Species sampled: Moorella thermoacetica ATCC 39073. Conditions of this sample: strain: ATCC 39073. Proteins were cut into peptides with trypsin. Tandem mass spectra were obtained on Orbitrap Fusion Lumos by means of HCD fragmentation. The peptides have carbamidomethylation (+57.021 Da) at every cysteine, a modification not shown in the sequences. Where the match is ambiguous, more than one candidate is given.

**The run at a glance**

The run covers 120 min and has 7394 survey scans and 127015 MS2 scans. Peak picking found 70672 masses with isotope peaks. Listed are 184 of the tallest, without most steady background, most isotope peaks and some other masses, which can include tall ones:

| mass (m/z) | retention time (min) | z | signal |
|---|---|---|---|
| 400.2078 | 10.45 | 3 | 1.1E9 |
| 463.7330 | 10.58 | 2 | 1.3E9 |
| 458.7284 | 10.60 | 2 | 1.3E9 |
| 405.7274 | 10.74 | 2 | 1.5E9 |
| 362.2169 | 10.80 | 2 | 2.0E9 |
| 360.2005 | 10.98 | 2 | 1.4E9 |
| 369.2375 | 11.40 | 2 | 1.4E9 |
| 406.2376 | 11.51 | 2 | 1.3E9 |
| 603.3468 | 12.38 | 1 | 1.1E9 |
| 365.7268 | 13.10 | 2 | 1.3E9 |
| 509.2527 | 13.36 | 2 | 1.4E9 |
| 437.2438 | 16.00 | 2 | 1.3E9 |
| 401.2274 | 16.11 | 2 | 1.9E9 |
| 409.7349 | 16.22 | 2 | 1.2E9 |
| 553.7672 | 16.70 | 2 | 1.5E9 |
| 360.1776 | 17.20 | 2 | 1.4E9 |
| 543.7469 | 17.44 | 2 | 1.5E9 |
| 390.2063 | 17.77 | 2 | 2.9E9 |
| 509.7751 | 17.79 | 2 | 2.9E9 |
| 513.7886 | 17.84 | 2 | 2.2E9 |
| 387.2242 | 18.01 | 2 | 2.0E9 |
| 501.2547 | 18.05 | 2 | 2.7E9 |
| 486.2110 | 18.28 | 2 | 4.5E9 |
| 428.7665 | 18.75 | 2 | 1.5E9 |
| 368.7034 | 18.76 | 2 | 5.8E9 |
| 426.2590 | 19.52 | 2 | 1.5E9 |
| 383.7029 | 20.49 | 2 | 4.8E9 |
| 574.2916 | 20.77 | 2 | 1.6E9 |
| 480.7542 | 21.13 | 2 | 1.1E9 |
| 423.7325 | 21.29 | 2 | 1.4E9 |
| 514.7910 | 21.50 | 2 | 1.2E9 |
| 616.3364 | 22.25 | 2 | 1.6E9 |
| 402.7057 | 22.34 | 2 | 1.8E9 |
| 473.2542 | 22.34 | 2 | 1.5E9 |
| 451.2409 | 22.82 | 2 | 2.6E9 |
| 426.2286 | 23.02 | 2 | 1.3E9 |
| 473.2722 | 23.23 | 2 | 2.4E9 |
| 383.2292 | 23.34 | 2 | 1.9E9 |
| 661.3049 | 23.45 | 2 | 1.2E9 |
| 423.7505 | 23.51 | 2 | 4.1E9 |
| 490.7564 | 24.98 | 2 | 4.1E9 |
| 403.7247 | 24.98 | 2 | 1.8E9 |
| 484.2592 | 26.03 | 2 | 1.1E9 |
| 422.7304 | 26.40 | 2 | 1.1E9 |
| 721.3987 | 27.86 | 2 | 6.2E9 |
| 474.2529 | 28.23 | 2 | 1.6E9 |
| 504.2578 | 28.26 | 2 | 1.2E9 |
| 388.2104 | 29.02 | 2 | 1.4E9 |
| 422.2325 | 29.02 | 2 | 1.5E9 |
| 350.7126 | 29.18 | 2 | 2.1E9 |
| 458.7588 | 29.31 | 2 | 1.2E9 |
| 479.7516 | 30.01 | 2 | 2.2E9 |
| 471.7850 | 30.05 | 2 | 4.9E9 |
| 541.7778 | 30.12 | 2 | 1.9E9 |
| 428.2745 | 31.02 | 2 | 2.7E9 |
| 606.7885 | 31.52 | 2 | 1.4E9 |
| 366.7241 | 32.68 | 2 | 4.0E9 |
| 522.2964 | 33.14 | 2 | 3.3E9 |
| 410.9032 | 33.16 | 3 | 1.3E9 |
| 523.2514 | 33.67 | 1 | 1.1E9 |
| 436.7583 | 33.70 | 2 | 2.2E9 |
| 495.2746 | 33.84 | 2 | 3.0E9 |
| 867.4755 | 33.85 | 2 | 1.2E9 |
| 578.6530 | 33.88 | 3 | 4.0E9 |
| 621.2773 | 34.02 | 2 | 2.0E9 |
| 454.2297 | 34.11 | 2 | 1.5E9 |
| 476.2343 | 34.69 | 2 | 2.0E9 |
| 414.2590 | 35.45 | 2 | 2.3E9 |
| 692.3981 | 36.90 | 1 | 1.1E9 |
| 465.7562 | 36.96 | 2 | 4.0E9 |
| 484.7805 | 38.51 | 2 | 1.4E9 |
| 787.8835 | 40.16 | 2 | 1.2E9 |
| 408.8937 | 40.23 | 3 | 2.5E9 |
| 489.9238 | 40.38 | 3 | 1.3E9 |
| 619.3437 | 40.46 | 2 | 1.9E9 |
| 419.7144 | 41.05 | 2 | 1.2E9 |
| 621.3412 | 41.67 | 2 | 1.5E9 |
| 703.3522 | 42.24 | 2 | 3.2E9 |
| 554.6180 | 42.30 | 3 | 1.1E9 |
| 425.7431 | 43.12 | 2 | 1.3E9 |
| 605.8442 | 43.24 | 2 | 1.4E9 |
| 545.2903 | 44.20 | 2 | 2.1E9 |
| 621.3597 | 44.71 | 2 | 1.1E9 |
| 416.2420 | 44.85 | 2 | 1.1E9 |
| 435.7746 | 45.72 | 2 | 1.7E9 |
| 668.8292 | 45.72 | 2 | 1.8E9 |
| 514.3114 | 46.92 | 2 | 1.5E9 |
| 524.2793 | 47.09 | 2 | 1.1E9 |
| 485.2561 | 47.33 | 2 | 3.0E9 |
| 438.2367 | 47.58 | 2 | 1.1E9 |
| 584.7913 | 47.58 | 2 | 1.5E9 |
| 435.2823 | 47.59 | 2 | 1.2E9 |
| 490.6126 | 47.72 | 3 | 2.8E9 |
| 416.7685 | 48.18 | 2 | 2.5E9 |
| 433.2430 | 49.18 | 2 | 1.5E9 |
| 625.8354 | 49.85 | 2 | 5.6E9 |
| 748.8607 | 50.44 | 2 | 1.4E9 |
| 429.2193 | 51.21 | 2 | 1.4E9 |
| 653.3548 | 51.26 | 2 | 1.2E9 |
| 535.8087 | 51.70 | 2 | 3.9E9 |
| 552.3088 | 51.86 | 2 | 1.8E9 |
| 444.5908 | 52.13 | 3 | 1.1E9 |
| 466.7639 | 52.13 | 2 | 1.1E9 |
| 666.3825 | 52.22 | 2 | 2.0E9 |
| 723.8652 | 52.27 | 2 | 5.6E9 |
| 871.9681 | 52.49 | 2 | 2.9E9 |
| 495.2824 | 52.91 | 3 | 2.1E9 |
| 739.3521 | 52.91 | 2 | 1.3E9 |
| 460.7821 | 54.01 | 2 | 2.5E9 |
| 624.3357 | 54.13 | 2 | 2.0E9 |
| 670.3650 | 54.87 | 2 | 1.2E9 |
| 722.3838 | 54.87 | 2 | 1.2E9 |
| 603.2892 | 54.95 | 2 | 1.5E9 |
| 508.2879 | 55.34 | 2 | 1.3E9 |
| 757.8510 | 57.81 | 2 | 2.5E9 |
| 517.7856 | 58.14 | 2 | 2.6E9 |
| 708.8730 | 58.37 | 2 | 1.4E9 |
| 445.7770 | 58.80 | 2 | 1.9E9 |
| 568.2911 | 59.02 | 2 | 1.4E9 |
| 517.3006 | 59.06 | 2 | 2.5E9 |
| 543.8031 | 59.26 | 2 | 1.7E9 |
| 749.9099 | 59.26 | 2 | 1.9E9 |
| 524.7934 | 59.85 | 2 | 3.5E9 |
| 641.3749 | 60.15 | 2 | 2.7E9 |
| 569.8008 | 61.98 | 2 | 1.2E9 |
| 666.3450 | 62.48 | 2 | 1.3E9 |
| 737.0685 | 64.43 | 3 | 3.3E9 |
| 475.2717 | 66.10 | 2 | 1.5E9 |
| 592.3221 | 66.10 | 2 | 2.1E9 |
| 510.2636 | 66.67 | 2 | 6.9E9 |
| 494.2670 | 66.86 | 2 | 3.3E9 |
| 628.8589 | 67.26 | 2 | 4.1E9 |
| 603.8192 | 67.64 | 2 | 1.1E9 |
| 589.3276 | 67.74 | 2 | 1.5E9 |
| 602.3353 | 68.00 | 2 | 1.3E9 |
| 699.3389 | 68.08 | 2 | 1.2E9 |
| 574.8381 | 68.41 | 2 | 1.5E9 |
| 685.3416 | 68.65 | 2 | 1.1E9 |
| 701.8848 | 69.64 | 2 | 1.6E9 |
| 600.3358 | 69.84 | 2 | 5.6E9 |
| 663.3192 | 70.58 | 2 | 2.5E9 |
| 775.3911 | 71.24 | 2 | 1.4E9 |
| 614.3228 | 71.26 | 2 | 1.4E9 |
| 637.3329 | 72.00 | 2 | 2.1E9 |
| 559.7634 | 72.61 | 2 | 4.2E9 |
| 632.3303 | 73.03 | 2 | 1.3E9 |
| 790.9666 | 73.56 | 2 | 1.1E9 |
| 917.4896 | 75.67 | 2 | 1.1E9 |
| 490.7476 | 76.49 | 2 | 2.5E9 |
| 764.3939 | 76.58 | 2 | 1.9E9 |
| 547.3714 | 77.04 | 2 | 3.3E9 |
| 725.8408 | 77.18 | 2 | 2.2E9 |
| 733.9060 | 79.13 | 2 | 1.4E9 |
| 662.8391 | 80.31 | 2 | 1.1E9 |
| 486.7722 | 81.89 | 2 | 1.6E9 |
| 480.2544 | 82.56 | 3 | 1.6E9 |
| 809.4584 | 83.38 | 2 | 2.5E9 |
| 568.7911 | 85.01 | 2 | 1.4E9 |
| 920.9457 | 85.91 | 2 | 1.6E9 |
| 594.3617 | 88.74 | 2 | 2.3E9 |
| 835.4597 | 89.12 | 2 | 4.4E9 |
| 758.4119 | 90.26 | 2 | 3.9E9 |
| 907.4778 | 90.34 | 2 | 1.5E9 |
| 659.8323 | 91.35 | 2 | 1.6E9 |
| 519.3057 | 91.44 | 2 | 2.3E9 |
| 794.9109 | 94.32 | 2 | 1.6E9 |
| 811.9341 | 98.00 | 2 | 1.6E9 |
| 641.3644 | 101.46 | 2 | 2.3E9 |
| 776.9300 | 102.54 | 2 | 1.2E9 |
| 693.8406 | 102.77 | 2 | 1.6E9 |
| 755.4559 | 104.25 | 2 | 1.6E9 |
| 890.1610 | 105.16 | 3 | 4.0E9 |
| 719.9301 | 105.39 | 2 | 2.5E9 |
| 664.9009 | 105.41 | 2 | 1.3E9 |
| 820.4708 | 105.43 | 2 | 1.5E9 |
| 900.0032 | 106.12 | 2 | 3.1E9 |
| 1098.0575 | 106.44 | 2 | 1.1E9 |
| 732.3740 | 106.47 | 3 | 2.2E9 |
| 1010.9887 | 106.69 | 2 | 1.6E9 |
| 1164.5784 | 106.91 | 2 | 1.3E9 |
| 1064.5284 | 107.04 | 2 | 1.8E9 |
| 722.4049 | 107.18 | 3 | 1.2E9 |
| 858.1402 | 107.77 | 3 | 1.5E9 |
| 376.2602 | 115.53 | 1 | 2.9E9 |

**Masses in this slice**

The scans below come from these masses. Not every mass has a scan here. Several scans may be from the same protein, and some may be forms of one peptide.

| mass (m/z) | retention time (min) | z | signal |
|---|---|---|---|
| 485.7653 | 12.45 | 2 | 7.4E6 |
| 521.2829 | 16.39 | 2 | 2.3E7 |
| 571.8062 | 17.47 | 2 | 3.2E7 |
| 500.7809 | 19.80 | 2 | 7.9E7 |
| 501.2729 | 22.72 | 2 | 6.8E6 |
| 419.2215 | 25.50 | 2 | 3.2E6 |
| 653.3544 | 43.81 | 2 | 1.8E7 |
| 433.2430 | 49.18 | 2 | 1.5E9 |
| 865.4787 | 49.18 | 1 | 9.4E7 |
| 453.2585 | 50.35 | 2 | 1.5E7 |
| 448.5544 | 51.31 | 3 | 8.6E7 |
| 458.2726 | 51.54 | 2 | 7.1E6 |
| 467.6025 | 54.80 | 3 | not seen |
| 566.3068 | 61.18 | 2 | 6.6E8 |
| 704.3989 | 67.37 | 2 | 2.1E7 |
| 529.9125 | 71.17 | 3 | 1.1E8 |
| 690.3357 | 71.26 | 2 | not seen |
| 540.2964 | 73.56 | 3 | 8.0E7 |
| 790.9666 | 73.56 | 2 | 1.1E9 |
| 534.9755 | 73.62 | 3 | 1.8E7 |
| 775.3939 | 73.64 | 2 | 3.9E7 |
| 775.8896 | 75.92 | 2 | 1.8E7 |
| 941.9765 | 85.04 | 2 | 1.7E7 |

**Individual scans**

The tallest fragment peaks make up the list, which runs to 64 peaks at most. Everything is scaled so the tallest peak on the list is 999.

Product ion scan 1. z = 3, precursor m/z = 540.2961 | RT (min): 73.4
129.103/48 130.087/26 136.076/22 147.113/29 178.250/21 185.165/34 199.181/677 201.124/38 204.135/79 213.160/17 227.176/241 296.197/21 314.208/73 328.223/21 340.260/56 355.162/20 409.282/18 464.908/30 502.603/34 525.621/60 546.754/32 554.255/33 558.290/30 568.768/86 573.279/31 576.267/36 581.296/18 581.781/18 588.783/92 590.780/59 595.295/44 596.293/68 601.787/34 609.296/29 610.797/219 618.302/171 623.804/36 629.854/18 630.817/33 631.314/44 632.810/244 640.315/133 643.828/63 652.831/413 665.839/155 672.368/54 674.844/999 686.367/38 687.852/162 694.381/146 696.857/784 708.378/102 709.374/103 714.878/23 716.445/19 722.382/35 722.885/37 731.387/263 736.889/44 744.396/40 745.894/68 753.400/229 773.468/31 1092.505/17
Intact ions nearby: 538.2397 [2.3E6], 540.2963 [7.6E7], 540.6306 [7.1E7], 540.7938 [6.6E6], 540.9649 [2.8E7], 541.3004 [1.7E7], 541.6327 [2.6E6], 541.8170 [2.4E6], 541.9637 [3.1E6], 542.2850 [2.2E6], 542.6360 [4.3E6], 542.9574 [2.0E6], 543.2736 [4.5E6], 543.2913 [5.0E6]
Ranking:
#1 LILVTAITPTPAGEGK and a calcium ion in place of two protons (+37.947 Da), position not fixed by the fragments (0.25)
Fragment matches:
y1-H2O 129.103
y1-NH3 130.087
y1 147.113
a2 199.181
y2 204.135
b2 227.176
int LVT-H2O 296.197
int LVT 314.208
b3 340.260
y14³⁺ 464.908
y15³⁺ 502.603
y12-H2O²⁺ 581.781
y12²⁺ 590.780
y13-H2O²⁺ 631.314
y13²⁺ 640.315
y14-H2O²⁺ 687.852
y14²⁺ 696.857
y15-H2O²⁺ 744.396
y15²⁺ 753.400

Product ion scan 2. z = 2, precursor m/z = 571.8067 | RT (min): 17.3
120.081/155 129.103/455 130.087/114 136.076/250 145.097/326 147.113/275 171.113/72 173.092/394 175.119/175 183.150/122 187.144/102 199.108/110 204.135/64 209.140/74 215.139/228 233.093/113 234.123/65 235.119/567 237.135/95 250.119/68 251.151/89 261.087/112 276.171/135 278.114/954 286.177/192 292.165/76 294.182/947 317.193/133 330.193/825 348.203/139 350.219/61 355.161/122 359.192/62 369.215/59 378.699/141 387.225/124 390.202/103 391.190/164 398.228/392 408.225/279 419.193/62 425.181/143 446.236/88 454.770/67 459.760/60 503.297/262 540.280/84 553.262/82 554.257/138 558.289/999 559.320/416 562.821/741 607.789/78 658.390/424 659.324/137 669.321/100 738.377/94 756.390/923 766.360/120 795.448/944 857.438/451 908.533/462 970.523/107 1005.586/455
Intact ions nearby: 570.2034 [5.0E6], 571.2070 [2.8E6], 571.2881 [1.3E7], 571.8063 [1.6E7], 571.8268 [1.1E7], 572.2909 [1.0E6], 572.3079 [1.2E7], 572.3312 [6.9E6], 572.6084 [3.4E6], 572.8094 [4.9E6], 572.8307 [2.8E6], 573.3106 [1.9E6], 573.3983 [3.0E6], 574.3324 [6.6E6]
Ranking:
#1 TAITPTPAGEGK (0.99)
Fragment matches:
y1-H2O 129.103
y1-NH3 130.087
a2 145.097
y1 147.113
b2 173.092
y2 204.135
b3 286.177
int PAGE 355.161
b4-H2O 369.215
y8²⁺ 378.699
b4 387.225
y4 390.202
y6-H2O 540.280
int PTPAGE 553.262
y6 558.289
y8-H2O 738.377
y8 756.390
y9 857.438
y10 970.523

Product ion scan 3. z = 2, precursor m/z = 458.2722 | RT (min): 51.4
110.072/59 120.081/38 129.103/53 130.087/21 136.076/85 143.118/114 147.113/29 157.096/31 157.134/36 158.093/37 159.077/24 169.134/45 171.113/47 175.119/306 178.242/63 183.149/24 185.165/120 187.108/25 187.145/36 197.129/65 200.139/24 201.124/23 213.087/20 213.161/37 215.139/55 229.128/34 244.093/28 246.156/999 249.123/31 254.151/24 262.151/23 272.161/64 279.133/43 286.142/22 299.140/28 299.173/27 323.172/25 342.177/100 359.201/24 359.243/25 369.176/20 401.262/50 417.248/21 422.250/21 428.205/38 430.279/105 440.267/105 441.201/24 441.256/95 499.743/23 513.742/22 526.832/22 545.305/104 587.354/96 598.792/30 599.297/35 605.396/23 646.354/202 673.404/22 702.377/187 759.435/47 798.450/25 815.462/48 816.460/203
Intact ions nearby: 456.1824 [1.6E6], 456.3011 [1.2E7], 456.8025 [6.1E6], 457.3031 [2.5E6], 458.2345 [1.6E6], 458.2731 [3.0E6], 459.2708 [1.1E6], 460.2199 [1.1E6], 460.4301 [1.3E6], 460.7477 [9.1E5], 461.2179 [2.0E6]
Ranking:
#1 VGLTDALAR (0.90)
Fragment matches:
a2 129.103
int GL-CO 143.118
b2 157.096
y1-NH3 158.093
int GL 171.113
y1 175.119
int LT-CO 187.145
int LT-H2O 197.129
int LT 215.139
y2-NH3 229.128
y2 246.156
int GLT-H2O 254.151
int GLT 272.161
y3 359.243
y4 430.279
y5 545.305
y6 646.354
y7 759.435
y8-H2O 798.450
y8 816.460

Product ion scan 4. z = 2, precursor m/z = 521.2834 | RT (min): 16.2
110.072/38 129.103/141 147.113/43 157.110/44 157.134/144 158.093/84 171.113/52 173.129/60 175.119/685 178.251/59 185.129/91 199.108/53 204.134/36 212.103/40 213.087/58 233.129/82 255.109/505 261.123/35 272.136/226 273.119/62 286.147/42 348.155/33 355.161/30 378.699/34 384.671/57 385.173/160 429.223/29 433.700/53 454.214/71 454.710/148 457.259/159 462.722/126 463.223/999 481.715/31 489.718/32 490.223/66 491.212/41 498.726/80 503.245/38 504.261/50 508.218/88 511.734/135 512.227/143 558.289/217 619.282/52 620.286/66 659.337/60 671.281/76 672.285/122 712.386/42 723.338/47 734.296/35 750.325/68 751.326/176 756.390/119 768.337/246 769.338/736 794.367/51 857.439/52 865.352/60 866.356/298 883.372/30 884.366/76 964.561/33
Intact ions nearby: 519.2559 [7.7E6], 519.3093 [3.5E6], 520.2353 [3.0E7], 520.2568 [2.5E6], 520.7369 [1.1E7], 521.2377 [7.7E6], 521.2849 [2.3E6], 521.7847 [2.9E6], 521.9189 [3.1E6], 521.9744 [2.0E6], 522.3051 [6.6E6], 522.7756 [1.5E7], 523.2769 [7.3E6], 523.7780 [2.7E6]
Compared with scan 2, this peptide measures about 101.05 Da lighter. The peaks in common include that scan's y1, y2, y6, y8, y8²⁺ and y9. Shifted by that mass: scan 2's b3 to 185.129 (b2 here).
Ranking:
#1 AITPTPAGEGK (0.90)
Fragment matches:
y1-H2O 129.103
y1 147.113
a2 157.134
b2 185.129
y2 204.134
y8²⁺ 378.699
y9²⁺ 429.223
y6 558.289
y7 659.337
y8 756.390
y9 857.439

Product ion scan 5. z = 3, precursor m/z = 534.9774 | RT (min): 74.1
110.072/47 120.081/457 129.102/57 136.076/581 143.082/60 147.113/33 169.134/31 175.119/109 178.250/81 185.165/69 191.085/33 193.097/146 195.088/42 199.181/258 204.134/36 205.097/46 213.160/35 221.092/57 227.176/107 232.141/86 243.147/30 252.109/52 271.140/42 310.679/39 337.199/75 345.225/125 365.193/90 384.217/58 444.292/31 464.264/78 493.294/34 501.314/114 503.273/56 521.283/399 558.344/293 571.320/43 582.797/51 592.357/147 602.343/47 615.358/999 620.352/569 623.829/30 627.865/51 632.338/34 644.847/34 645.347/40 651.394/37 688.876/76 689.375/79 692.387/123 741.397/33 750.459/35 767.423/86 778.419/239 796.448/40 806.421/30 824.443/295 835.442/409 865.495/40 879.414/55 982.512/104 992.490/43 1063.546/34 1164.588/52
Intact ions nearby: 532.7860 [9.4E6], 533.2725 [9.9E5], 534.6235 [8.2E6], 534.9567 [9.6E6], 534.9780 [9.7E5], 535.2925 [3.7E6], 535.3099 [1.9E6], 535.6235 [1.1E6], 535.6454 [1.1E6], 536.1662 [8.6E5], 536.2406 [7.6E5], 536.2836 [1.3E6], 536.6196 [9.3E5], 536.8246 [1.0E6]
Ranking:
#1 LILVTAITPTPAGEGK with a sodium ion in place of a proton (+21.982 Da); the site is not settled (0.40)
Fragment matches:
y1-H2O 129.102
y1 147.113
a2 199.181
y2 204.134
b2 227.176
y12²⁺ 582.797
y13-NH3²⁺ 623.829
y13²⁺ 632.338
y14²⁺ 688.876
y14²⁺+i 689.375
y9 879.414
y10 992.490
y11 1063.546
y12 1164.588

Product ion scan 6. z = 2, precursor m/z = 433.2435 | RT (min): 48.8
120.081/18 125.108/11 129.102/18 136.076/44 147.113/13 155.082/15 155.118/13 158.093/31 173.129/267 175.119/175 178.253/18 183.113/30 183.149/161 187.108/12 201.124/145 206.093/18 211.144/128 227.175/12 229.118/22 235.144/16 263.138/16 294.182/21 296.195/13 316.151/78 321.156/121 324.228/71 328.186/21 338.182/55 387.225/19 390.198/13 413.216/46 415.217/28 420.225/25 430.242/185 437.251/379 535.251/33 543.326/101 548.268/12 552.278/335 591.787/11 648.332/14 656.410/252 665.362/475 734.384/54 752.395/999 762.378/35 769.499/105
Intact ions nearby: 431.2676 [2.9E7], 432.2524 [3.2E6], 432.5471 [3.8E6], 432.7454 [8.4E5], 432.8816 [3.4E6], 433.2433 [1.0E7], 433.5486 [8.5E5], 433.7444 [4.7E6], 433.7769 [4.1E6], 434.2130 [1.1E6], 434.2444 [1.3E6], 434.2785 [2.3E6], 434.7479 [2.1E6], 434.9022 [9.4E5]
Ranking:
#1 ISLDVYR (0.99)
Fragment matches:
imm Y 136.076
y1-NH3 158.093
a2 173.129
y1 175.119
b2-H2O 183.113
b2 201.124
int LD 229.118
int VY-CO 235.144
int VY 263.138
b3-H2O 296.195
int SLD 316.151
y2-NH3 321.156
int LDV 328.186
y2 338.182
int SLDV 415.217
y3-NH3 420.225
y3 437.251
y4-NH3 535.251
y4 552.278
y5-NH3 648.332
y5 665.362
y6-H2O 734.384
y6 752.395

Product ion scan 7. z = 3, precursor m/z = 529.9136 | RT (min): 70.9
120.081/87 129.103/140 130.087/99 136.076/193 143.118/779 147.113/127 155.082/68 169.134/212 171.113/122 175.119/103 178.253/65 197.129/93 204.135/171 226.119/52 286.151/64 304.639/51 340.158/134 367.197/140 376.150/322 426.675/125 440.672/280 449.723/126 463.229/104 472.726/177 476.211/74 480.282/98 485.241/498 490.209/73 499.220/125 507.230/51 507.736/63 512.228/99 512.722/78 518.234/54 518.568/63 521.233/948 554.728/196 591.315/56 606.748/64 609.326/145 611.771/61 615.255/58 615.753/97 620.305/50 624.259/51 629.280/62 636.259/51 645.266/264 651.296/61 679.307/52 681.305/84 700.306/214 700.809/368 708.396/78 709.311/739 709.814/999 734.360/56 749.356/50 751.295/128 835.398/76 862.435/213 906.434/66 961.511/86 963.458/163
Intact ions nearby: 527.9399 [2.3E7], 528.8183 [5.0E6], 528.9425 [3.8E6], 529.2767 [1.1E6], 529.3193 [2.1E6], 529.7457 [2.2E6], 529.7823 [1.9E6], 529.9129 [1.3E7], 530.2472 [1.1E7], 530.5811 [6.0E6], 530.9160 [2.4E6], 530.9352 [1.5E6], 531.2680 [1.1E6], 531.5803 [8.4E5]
Ranking: unknown

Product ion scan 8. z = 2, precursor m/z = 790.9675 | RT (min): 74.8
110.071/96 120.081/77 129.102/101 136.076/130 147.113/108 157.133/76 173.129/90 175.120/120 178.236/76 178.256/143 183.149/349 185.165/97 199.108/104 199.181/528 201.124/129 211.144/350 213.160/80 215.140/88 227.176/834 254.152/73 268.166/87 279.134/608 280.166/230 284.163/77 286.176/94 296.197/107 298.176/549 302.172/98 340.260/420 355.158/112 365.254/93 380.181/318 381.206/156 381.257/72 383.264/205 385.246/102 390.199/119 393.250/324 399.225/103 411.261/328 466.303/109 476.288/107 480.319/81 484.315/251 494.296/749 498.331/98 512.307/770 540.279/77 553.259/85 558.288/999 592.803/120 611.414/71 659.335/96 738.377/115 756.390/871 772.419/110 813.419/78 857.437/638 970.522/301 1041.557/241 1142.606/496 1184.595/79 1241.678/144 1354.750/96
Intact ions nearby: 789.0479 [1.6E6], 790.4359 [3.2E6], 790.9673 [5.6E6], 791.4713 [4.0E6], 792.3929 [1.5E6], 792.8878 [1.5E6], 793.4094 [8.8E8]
Relative to scan 2, the neutral mass is about 438.32 Da heavier. Shared peaks include that scan's y1, y4, y6, y8, y9 and y10. Moved by the same mass: that scan's b2 to 611.414 (b6 here).
Ranking:
#1 LILVTAITPTPAGEGK (0.99)
Fragment matches:
y1-H2O 129.102
y1 147.113
int VT-CO 173.129
int LV-CO 185.165
int TP 199.108
a2 199.181
int VT 201.124
int LV 213.160
int IT 215.140
b2 227.176
int TAI-H2O 268.166
int TAI 286.176
b3 340.260
int LVTA 385.246
y4 390.199
y6-H2O 540.279
int PTPAGE 553.259
y6 558.288
b6 611.414
y7 659.335
y8-H2O 738.377
y8 756.390
y9 857.437
y10 970.522
y11 1041.557
y12 1142.606
y13 1241.678
y14 1354.750

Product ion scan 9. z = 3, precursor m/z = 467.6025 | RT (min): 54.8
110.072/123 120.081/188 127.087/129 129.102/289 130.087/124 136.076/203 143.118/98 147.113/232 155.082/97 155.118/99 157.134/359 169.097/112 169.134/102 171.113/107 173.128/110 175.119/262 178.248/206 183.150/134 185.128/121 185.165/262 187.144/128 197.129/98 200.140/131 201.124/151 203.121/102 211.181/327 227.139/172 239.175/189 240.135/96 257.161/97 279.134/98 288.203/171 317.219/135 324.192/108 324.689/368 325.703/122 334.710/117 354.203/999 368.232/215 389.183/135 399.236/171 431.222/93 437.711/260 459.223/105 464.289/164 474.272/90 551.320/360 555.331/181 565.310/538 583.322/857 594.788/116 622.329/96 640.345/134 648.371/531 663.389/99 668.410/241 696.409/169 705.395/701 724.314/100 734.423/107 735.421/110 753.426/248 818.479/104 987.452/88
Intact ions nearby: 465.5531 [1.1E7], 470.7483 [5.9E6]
Ranking:
#1 LREPSLGPSFGIK (0.99)
Fragment matches:
imm F 120.081
b2-NH3²⁺ 127.087
y1-H2O 129.102
y1-NH3 130.087
int LG-CO 143.118
y1 147.113
int GP 155.082
int LG 171.113
int SL-CO 173.128
int SL 201.124
b4-NH3²⁺ 240.135
y3 317.219
y6²⁺ 324.689
int GPSF 389.183
b3 399.236
y4 464.289
y5 551.320
b5-H2O 565.310
b5 583.322
y6 648.371
a6 668.410
b6 696.409
y7 705.395
b7-H2O 735.421
b7 753.426
y8 818.479

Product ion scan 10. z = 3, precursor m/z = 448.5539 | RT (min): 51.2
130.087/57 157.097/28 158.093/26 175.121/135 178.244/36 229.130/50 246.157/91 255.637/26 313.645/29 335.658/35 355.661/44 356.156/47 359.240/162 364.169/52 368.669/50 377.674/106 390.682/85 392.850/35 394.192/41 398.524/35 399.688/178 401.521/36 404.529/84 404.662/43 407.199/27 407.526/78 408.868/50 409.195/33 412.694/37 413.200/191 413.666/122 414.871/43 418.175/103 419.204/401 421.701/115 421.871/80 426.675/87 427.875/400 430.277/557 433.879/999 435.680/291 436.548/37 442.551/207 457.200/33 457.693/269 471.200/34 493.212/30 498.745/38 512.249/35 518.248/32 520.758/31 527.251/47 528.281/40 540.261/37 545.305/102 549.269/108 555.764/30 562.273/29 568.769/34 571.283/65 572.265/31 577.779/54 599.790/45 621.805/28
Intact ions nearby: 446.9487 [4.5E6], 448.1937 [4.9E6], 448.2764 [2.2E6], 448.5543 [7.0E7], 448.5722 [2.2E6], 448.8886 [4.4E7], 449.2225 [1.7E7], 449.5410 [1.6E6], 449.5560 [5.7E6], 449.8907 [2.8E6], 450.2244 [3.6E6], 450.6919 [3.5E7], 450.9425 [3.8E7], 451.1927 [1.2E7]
Relative to scan 3, this peptide measures about 428.11 Da heavier. Shared peaks include that scan's y1, y2, y3 and y4.
Ranking:
#1 TTTSVGLTDALAR and a calcium ion in place of two protons (+37.947 Da), position not fixed by the fragments (0.90)
Fragment matches:
y1-NH3 158.093
y1 175.121
y2-NH3 229.130
y2 246.157
y3 359.240
y7-NH3²⁺ 390.682
y12³⁺ 414.871
y4 430.277
p-H2O³⁺ 442.551
y10-NH3²⁺ 512.249
y10²⁺ 520.758
y11-H2O²⁺ 562.273
y11²⁺ 571.283
y12²⁺ 621.805

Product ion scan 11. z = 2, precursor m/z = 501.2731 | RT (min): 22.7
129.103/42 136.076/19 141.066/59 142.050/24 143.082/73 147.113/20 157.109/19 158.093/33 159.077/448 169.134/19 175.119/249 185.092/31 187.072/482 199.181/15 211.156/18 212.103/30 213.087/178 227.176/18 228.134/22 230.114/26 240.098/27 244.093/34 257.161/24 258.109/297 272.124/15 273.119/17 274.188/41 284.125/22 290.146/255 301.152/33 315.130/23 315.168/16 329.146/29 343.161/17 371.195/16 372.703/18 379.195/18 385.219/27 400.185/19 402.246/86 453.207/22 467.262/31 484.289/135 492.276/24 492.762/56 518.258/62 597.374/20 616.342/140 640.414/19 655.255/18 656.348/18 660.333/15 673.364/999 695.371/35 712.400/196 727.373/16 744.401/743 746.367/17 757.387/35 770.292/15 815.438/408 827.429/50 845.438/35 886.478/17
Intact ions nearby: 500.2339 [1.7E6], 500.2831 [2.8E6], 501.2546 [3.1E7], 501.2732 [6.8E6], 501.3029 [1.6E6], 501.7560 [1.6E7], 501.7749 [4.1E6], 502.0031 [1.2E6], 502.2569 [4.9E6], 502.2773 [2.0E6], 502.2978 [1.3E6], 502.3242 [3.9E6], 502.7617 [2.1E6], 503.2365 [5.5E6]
Ranking:
#1 RVIDLN(deam)DR (0.99)
Fragment matches:
y1-H2O 157.109
y1-NH3 158.093
y1 175.119
y2-NH3 273.119
y2 290.146
b4-NH3 467.262
b4 484.289
p-NH3²⁺ 492.762
y4 518.258
b5 597.374
b6-NH3 695.371
b6 712.400
y6 746.367
b7 827.429
y7 845.438

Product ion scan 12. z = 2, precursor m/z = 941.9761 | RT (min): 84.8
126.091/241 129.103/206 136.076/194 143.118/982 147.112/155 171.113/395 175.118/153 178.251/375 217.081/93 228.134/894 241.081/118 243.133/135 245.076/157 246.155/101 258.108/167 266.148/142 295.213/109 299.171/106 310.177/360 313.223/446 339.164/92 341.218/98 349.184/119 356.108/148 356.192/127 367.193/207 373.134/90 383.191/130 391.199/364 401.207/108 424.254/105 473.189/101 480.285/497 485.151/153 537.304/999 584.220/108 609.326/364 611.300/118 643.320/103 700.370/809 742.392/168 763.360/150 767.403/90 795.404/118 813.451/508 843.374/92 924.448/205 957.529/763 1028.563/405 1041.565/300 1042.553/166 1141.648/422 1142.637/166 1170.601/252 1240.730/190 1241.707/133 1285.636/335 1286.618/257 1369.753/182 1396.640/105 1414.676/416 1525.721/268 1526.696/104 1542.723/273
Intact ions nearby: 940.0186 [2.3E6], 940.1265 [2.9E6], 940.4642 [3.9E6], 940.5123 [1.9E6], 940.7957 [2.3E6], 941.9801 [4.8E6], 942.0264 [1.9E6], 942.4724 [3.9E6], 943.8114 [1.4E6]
Ranking:
#1 GLGIQEDEVELYGK(ac)YK (0.90)
Fragment matches:
imm K(ac)-NH3 126.091
y1-H2O 129.103
imm Y 136.076
a2 143.118
y1 147.112
b2 171.113
int ED-CO 217.081
b3 228.134
int EL 243.133
int ED 245.076
int QE 258.108
int GIQ 299.171
y2 310.177
a4 313.223
b4 341.218
int QED 373.134
int YGK(ac) 391.199
int EDEV 473.189
y3 480.285
y4 537.304
y10²⁺ 643.320
y5 700.370
y12-NH3²⁺ 763.360
y6 813.451
y8 1041.565
y9 1170.601
y10 1285.636
y11 1414.676
y12-NH3 1525.721
y12 1542.723

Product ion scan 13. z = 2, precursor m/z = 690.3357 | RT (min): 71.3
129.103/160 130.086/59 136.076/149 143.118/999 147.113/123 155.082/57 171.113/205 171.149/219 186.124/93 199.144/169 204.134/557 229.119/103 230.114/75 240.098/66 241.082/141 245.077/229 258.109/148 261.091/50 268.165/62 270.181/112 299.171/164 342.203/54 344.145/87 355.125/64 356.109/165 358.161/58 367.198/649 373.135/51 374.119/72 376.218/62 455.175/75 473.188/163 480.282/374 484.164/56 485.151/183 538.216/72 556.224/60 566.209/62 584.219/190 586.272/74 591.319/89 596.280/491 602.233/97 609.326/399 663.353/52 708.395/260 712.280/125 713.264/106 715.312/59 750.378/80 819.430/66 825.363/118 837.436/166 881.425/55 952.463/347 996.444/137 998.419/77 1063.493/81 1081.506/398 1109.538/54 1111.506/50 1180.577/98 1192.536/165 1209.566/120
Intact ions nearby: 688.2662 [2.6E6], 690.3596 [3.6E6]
Ranking:
#1 GIQEDEVELYGK (0.99)
Fragment matches:
y1-H2O 129.103
y1-NH3 130.086
imm Y 136.076
a2 143.118
y1 147.113
b2 171.113
y2-H2O 186.124
y2 204.134
int EV 229.119
int QE-CO 230.114
int QE-H2O 240.098
int ED 245.077
int QE 258.109
b3 299.171
int VEL 342.203
int DEV 344.145
int QED-H2O 355.125
int EDE-H2O 356.109
int EVE 358.161
y3 367.198
int QED 373.135
int EDE 374.119
int EDEV 473.188
y4 480.282
y5-H2O 591.319
y10-H2O²⁺ 596.280
y5 609.326
y6 708.395
y7-H2O 819.430
y7 837.436
y8 952.463
b9-NH3 996.444
y9-H2O 1063.493
y9 1081.506
y10-NH3 1192.536
y10 1209.566

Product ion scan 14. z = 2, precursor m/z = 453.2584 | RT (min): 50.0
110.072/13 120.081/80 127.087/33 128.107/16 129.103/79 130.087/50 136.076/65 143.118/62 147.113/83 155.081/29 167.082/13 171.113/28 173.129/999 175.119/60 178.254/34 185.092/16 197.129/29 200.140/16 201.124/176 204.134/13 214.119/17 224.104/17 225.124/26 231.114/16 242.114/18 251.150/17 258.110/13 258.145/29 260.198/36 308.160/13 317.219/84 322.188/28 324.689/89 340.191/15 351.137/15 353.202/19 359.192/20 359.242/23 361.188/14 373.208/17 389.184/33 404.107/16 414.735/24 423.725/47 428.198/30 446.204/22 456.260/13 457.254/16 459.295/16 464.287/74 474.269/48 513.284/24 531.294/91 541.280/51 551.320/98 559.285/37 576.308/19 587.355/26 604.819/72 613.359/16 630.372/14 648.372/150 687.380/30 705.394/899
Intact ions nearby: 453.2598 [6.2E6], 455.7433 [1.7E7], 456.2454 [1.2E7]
Against scan 9, the neutral mass is about 495.28 Da lighter. Shared peaks include that scan's y1, y3, y4, y5, y6, y6²⁺ and y7. Moved by the same mass: scan 9's b6 to 201.124 (b2 here), b7 to 258.145 (b3 here).
Ranking:
#1 SLGPSFGIK (0.99)
Fragment matches:
imm F 120.081
int GP-CO 127.087
y1-H2O 129.103
y1-NH3 130.087
int LG-CO 143.118
y1 147.113
int GP 155.081
int PS-H2O 167.082
int LG 171.113
a2 173.129
int PS 185.092
b2 201.124
int GPS-H2O 224.104
int GPS 242.114
b3 258.145
y2 260.198
y3 317.219
y6²⁺ 324.689
y7²⁺ 353.202
int GPSF 389.184
y4 464.287
y5 551.320
y6 648.372
y7-H2O 687.380
y7 705.394

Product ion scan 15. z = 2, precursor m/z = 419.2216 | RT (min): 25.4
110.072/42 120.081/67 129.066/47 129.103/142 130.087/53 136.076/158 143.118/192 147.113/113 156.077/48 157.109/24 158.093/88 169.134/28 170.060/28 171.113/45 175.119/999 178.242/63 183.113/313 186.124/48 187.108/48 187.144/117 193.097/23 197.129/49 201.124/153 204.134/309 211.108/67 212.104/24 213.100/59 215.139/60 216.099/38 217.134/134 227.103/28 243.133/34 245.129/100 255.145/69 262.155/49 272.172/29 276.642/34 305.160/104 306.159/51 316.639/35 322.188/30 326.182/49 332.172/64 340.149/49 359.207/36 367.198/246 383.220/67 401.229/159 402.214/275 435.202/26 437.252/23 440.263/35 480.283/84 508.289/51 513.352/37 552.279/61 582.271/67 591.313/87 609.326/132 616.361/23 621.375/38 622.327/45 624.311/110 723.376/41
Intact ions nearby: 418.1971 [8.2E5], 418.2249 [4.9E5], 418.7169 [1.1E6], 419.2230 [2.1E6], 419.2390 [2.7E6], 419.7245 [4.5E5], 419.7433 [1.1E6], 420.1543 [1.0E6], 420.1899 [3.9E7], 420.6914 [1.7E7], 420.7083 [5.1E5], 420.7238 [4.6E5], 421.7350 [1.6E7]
Against scan 13, this peptide measures about 542.23 Da lighter. Recurring here: that scan's y1, y2, y3, y4 and y5.
Ranking:
#1 EVELYGK (0.99)
Fragment matches:
y1-H2O 129.103
y1-NH3 130.087
imm Y 136.076
y1 147.113
y2-H2O 186.124
y2-NH3 187.108
a2 201.124
y2 204.134
b2-H2O 211.108
b3-H2O 340.149
y3 367.198
y4 480.283
y5-H2O 591.313
y5 609.326

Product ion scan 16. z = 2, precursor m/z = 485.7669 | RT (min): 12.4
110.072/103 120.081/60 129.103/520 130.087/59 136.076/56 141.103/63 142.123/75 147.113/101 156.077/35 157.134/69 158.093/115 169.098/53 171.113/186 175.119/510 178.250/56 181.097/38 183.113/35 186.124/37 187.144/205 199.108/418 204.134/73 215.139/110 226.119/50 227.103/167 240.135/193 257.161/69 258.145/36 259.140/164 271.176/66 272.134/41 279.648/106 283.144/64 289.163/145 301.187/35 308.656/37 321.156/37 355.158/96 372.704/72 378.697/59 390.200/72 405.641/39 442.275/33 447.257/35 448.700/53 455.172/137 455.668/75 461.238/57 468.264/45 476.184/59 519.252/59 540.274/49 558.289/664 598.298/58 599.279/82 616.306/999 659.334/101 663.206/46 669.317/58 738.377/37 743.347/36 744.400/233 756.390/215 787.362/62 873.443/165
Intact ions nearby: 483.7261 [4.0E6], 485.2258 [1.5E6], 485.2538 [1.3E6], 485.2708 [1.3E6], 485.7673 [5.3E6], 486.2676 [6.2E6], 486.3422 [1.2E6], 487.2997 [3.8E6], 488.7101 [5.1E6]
Against scan 4, this peptide measures about 71.03 Da lighter. Shared peaks include that scan's y1, y2, y6, y7, y8 and y8²⁺.
Ranking:
#1 ITPTPAGEGK (0.99)
Fragment matches:
y1-H2O 129.103
y1-NH3 130.087
y1 147.113
y2-H2O 186.124
a2 187.144
y2 204.134
b2 215.139
int PAG 226.119
y6²⁺ 279.648
y8²⁺ 378.697
y4 390.200
y5 461.238
y6-H2O 540.274
y6 558.289
y7 659.334
y8-H2O 738.377
y8 756.390

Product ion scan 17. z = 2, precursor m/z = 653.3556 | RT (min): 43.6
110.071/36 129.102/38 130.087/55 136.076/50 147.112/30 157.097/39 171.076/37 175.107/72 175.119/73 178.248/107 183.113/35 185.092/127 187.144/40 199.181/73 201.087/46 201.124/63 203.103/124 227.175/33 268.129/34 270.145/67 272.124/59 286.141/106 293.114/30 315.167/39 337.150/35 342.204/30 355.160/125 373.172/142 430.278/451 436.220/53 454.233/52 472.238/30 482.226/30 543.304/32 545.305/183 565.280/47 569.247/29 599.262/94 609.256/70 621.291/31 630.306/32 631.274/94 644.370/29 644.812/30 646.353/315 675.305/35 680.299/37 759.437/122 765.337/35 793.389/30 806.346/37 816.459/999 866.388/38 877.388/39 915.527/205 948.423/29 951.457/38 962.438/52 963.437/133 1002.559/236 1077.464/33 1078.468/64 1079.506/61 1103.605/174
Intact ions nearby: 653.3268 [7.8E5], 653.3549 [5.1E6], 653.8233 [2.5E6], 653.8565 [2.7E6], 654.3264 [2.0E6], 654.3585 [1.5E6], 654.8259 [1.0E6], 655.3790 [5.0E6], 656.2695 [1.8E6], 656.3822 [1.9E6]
Relative to scan 3, the neutral mass is about 390.17 Da heavier. Shared peaks include that scan's y1, y4, y5, y6, y7 and y8.
Ranking:
#1 TTTSVGLTDALAR (0.99)
Fragment matches:
int VG-CO 129.102
int VG 157.097
a2 175.107
y1 175.119
b2-H2O 185.092
b2 203.103
b3-H2O 286.141
y6-NH3²⁺ 315.167
b4-H2O 373.172
y4 430.278
b5-H2O 472.238
y11-H2O²⁺ 543.304
y5 545.305
y6 646.353
y7 759.437
y8 816.459
y9 915.527
y10 1002.559
y11 1103.605

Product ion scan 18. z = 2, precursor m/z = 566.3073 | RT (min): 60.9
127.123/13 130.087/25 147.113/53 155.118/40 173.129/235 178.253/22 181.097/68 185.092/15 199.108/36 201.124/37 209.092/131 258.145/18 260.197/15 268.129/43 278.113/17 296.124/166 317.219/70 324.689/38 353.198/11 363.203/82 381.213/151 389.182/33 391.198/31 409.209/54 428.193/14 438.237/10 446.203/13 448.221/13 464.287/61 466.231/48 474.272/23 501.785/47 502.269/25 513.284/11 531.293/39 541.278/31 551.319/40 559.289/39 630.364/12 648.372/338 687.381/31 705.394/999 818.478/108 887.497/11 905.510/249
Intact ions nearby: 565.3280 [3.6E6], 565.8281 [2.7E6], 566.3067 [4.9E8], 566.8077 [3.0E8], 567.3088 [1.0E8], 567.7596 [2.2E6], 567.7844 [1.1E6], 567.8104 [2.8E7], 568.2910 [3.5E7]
Compared with scan 14, the neutral mass is about 226.10 Da heavier. Recurring here: scan 14's y2, y3, y4, y5, y6, y6²⁺, y7 and y7²⁺.
Ranking:
#1 EPSLGPSFGIK (0.99)
Fragment matches:
y1-NH3 130.087
y1 147.113
int SL-CO 173.129
int PS 185.092
a2 199.108
int SL 201.124
b2-H2O 209.092
int SLG 258.145
y2 260.197
b3-H2O 296.124
y3 317.219
y6²⁺ 324.689
y7²⁺ 353.198
int GPSF 389.182
b4-H2O 409.209
y4 464.287
b5-H2O 466.231
y10²⁺ 501.785
int PSFGI 502.269
y5 551.319
y6-H2O 630.364
y6 648.372
y7-H2O 687.381
y7 705.394
y8 818.478
y9-H2O 887.497
y9 905.510

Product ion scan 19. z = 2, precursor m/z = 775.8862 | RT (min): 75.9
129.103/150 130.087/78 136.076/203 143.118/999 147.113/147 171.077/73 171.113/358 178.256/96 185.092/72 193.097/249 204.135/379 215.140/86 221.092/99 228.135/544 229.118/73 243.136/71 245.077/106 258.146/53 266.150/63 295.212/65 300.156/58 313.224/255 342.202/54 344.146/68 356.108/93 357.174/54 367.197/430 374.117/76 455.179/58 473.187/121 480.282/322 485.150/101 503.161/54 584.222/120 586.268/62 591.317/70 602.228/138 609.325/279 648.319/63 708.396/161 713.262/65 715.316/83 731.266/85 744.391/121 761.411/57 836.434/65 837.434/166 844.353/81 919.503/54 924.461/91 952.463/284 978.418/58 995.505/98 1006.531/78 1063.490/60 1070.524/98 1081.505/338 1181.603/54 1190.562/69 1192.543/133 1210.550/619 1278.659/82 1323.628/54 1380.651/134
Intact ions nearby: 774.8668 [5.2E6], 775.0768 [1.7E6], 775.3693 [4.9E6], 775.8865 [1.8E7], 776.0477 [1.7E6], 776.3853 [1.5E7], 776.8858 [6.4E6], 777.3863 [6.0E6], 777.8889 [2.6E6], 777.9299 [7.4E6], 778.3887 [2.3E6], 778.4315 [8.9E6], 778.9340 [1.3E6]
Compared with scan 13, the neutral mass is about 171.10 Da heavier. Recurring here: scan 13's y2, y3, y4, y5, y6, y7, y8 and y9. Shifted by that mass: scan 13's y10 to 1380.651 (y12 here).
Ranking:
#1 GLGIQ(deam)EDEVELYGK (0.99)
Fragment matches:
y1-H2O 129.103
y1-NH3 130.087
imm Y 136.076
a2 143.118
y1 147.113
b2 171.113
int YG-CO 193.097
y2 204.135
int IQ(deam)-CO 215.140
int YG 221.092
b3 228.135
int EV 229.118
int IQ(deam) 243.136
int ED 245.077
int GIQ(deam) 300.156
int VEL 342.202
int DEV 344.146
int Q(deam)ED-H2O 356.108
y3 367.197
int Q(deam)ED 374.117
int EDEV 473.187
y4 480.282
int Q(deam)EDE 503.161
y5-H2O 591.317
y5 609.325
y6 708.396
y7 837.434
y8 952.463
y9-H2O 1063.490
y9 1081.505
y10-H2O 1192.543
y10 1210.550
y11 1323.628
y12 1380.651

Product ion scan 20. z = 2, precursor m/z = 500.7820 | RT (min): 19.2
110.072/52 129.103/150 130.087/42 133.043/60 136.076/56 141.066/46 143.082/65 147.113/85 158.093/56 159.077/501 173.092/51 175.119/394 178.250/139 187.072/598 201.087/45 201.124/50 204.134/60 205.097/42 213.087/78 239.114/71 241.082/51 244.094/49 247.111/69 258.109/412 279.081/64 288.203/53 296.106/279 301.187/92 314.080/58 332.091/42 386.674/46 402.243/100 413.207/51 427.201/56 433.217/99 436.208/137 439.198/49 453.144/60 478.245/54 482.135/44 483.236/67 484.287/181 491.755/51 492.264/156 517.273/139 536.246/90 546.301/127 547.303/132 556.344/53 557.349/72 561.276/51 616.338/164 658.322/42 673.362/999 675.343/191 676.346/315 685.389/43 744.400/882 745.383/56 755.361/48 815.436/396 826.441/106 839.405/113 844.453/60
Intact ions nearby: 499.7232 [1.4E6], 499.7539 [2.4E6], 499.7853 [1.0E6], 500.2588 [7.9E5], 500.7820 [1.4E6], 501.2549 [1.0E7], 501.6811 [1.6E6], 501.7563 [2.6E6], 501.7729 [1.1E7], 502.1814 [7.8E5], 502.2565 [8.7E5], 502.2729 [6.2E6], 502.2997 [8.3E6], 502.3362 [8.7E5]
Ranking: no confident match
Seems to contain ions of: DAAAGDVQVR (2+), giving y1 175.119, b2 187.072, b3 258.109, y3 402.243, y5 616.338, y6 673.362, y7 744.400, y8 815.436

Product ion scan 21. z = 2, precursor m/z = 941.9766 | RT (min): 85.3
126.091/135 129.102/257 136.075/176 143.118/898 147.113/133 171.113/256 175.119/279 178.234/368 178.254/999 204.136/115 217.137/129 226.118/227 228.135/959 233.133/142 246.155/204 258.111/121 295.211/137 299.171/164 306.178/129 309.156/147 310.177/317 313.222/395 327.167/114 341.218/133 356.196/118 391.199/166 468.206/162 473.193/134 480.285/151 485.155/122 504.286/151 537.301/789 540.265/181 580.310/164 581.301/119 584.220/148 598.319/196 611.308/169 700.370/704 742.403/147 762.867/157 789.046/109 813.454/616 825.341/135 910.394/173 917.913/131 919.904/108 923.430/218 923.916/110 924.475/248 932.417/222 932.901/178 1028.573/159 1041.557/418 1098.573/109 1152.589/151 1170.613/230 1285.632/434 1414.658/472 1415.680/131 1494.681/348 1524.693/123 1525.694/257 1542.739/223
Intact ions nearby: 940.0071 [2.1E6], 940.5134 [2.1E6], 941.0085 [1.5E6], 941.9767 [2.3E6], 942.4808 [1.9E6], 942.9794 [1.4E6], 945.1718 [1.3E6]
Same precursor as scan 12. Recurring here: that scan's y4, y5, y6, y8, y9, y10, y11 and y12.
Ranking:
#1 GLGIQEDEVELYGK(ac)YK (0.90)
Fragment matches:
imm K(ac)-NH3 126.091
y1-H2O 129.102
imm Y 136.075
a2 143.118
y1 147.113
b2 171.113
b3 228.135
int QE 258.111
int GIQ 299.171
y2 310.177
a4 313.222
b4 341.218
int YGK(ac) 391.199
y3 480.285
int LYGK(ac) 504.286
y4 537.301
b6-H2O 580.310
b6-NH3 581.301
b6 598.319
y5 700.370
y12-H2O²⁺ 762.867
y6 813.454
y7-H2O 924.475
y8 1041.557
y9-H2O 1152.589
y9 1170.613
y10 1285.632
y11 1414.658
y12-NH3 1525.694
y12 1542.739

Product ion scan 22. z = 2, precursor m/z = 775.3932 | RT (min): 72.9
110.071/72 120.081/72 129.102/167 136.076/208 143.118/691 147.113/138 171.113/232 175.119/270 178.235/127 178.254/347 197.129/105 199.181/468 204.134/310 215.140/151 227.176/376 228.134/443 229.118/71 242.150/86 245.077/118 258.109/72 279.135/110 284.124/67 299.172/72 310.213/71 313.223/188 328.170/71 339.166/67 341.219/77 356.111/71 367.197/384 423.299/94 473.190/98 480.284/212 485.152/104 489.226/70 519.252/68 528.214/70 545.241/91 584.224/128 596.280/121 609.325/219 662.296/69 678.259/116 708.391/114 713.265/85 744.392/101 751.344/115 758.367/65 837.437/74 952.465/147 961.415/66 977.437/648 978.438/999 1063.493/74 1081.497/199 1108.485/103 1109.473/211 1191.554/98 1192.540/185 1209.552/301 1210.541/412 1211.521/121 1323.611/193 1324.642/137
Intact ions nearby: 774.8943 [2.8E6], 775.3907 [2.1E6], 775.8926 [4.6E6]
Relative to scan 19, the neutral mass is about 0.99 Da lighter. Shared peaks include scan 19's y2, y3, y4, y5, y6, y7, y8 and y9. Shifted by that mass: that scan's y10 to 1209.552.
Ranking:
#1 GLGIQEDEVELYGK (0.99)
Fragment matches:
y1-H2O 129.102
imm Y 136.076
a2 143.118
y1 147.113
b2 171.113
y2 204.134
b3 228.134
int GIQ 299.172
a4 313.223
b4 341.219
y3 367.197
int EDEV 473.190
y4 480.284
y10-H2O²⁺ 596.280
y5 609.325
y6 708.391
y7 837.437
y8 952.465
y9-H2O 1063.493
y9 1081.497
y10-H2O 1191.554
y10-NH3 1192.540
y10 1209.552

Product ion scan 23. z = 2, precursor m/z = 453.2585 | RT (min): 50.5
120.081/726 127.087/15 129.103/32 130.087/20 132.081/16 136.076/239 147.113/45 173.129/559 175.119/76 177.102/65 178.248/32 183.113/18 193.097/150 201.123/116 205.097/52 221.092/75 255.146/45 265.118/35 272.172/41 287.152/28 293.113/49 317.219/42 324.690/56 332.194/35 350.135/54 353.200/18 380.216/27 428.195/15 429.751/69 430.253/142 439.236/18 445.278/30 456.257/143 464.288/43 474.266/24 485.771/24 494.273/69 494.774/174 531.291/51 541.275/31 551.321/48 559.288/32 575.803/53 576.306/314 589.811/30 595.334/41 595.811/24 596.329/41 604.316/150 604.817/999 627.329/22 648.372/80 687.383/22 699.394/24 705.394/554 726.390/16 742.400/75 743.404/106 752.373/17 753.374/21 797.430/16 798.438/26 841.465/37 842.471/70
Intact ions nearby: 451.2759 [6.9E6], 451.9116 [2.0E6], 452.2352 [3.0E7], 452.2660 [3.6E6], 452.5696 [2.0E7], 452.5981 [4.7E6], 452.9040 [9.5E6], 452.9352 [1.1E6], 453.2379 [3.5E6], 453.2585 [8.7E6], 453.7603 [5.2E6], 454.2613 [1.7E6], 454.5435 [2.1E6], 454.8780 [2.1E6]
The same precursor as scan 14 and at about the same time. Shared peaks include that scan's y1, y3, y4, y5, y6, y6²⁺, y7 and y7²⁺.
Ranking:
#1 SLGPSFGIK (0.99)
Fragment matches:
imm F 120.081
y1-H2O 129.103
y1-NH3 130.087
y1 147.113
a2 173.129
b2-H2O 183.113
b2 201.123
y3 317.219
y6²⁺ 324.690
y7²⁺ 353.200
y4 464.288
y5 551.321
y6 648.372
y7-H2O 687.383
y7 705.394

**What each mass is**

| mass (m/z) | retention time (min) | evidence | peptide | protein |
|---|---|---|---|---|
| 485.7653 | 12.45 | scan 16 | ITPTPAGEGK | fhs |
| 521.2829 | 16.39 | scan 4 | AITPTPAGEGK | fhs |
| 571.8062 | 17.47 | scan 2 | TAITPTPAGEGK | fhs |
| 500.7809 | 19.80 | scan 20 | no label | - |
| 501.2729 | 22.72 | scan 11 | RVIDLN(deam)DR | fhs |
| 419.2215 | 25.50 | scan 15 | EVELYGK | fhs |
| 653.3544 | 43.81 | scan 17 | TTTSVGLTDALAR | fhs |
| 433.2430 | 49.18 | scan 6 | ISLDVYR | fhs |
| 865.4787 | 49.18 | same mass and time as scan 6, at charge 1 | ISLDVYR | fhs |
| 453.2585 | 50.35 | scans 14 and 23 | SLGPSFGIK | fhs |
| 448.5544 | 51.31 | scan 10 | TTTSVGLTDALAR, carrying a calcium ion in place of two protons (+37.947 Da) at an undetermined site | fhs |
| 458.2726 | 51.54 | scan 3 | VGLTDALAR | fhs |
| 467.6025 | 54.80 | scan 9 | LREPSLGPSFGIK | fhs |
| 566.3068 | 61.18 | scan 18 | EPSLGPSFGIK | fhs |
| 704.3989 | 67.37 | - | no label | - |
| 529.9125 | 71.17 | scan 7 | no label | - |
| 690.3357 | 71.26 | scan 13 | GIQEDEVELYGK | fhs |
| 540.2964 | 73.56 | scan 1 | LILVTAITPTPAGEGK, carrying a calcium ion in place of two protons (+37.947 Da) at an undetermined site (only a guess) | fhs, if the peptide is right |
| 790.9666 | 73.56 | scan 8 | LILVTAITPTPAGEGK | fhs |
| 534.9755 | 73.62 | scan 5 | LILVTAITPTPAGEGK with a sodium ion in place of a proton (+21.982 Da) (unlocalised) (only a guess) | fhs, if the peptide is right |
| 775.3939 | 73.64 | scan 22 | GLGIQEDEVELYGK | fhs |
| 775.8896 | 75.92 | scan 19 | GLGIQ(deam)EDEVELYGK | fhs |
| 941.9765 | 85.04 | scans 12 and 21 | GLGIQEDEVELYGK(ac)YK | fhs |

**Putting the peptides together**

- Scans 2, 3, 4, 6, 8, 9, 10, 11, 12, 13, 14, 15, 16, 17, 18, 19, 21, 22 and 23: 15 peptides of Formate--tetrahydrofolate ligase (fhs, Q2RM91). These scans cover residues 25-40, 43-49, 59-87, 96-108 and 168-175 of its 559 residues. Scans 1 and 5 may belong here too.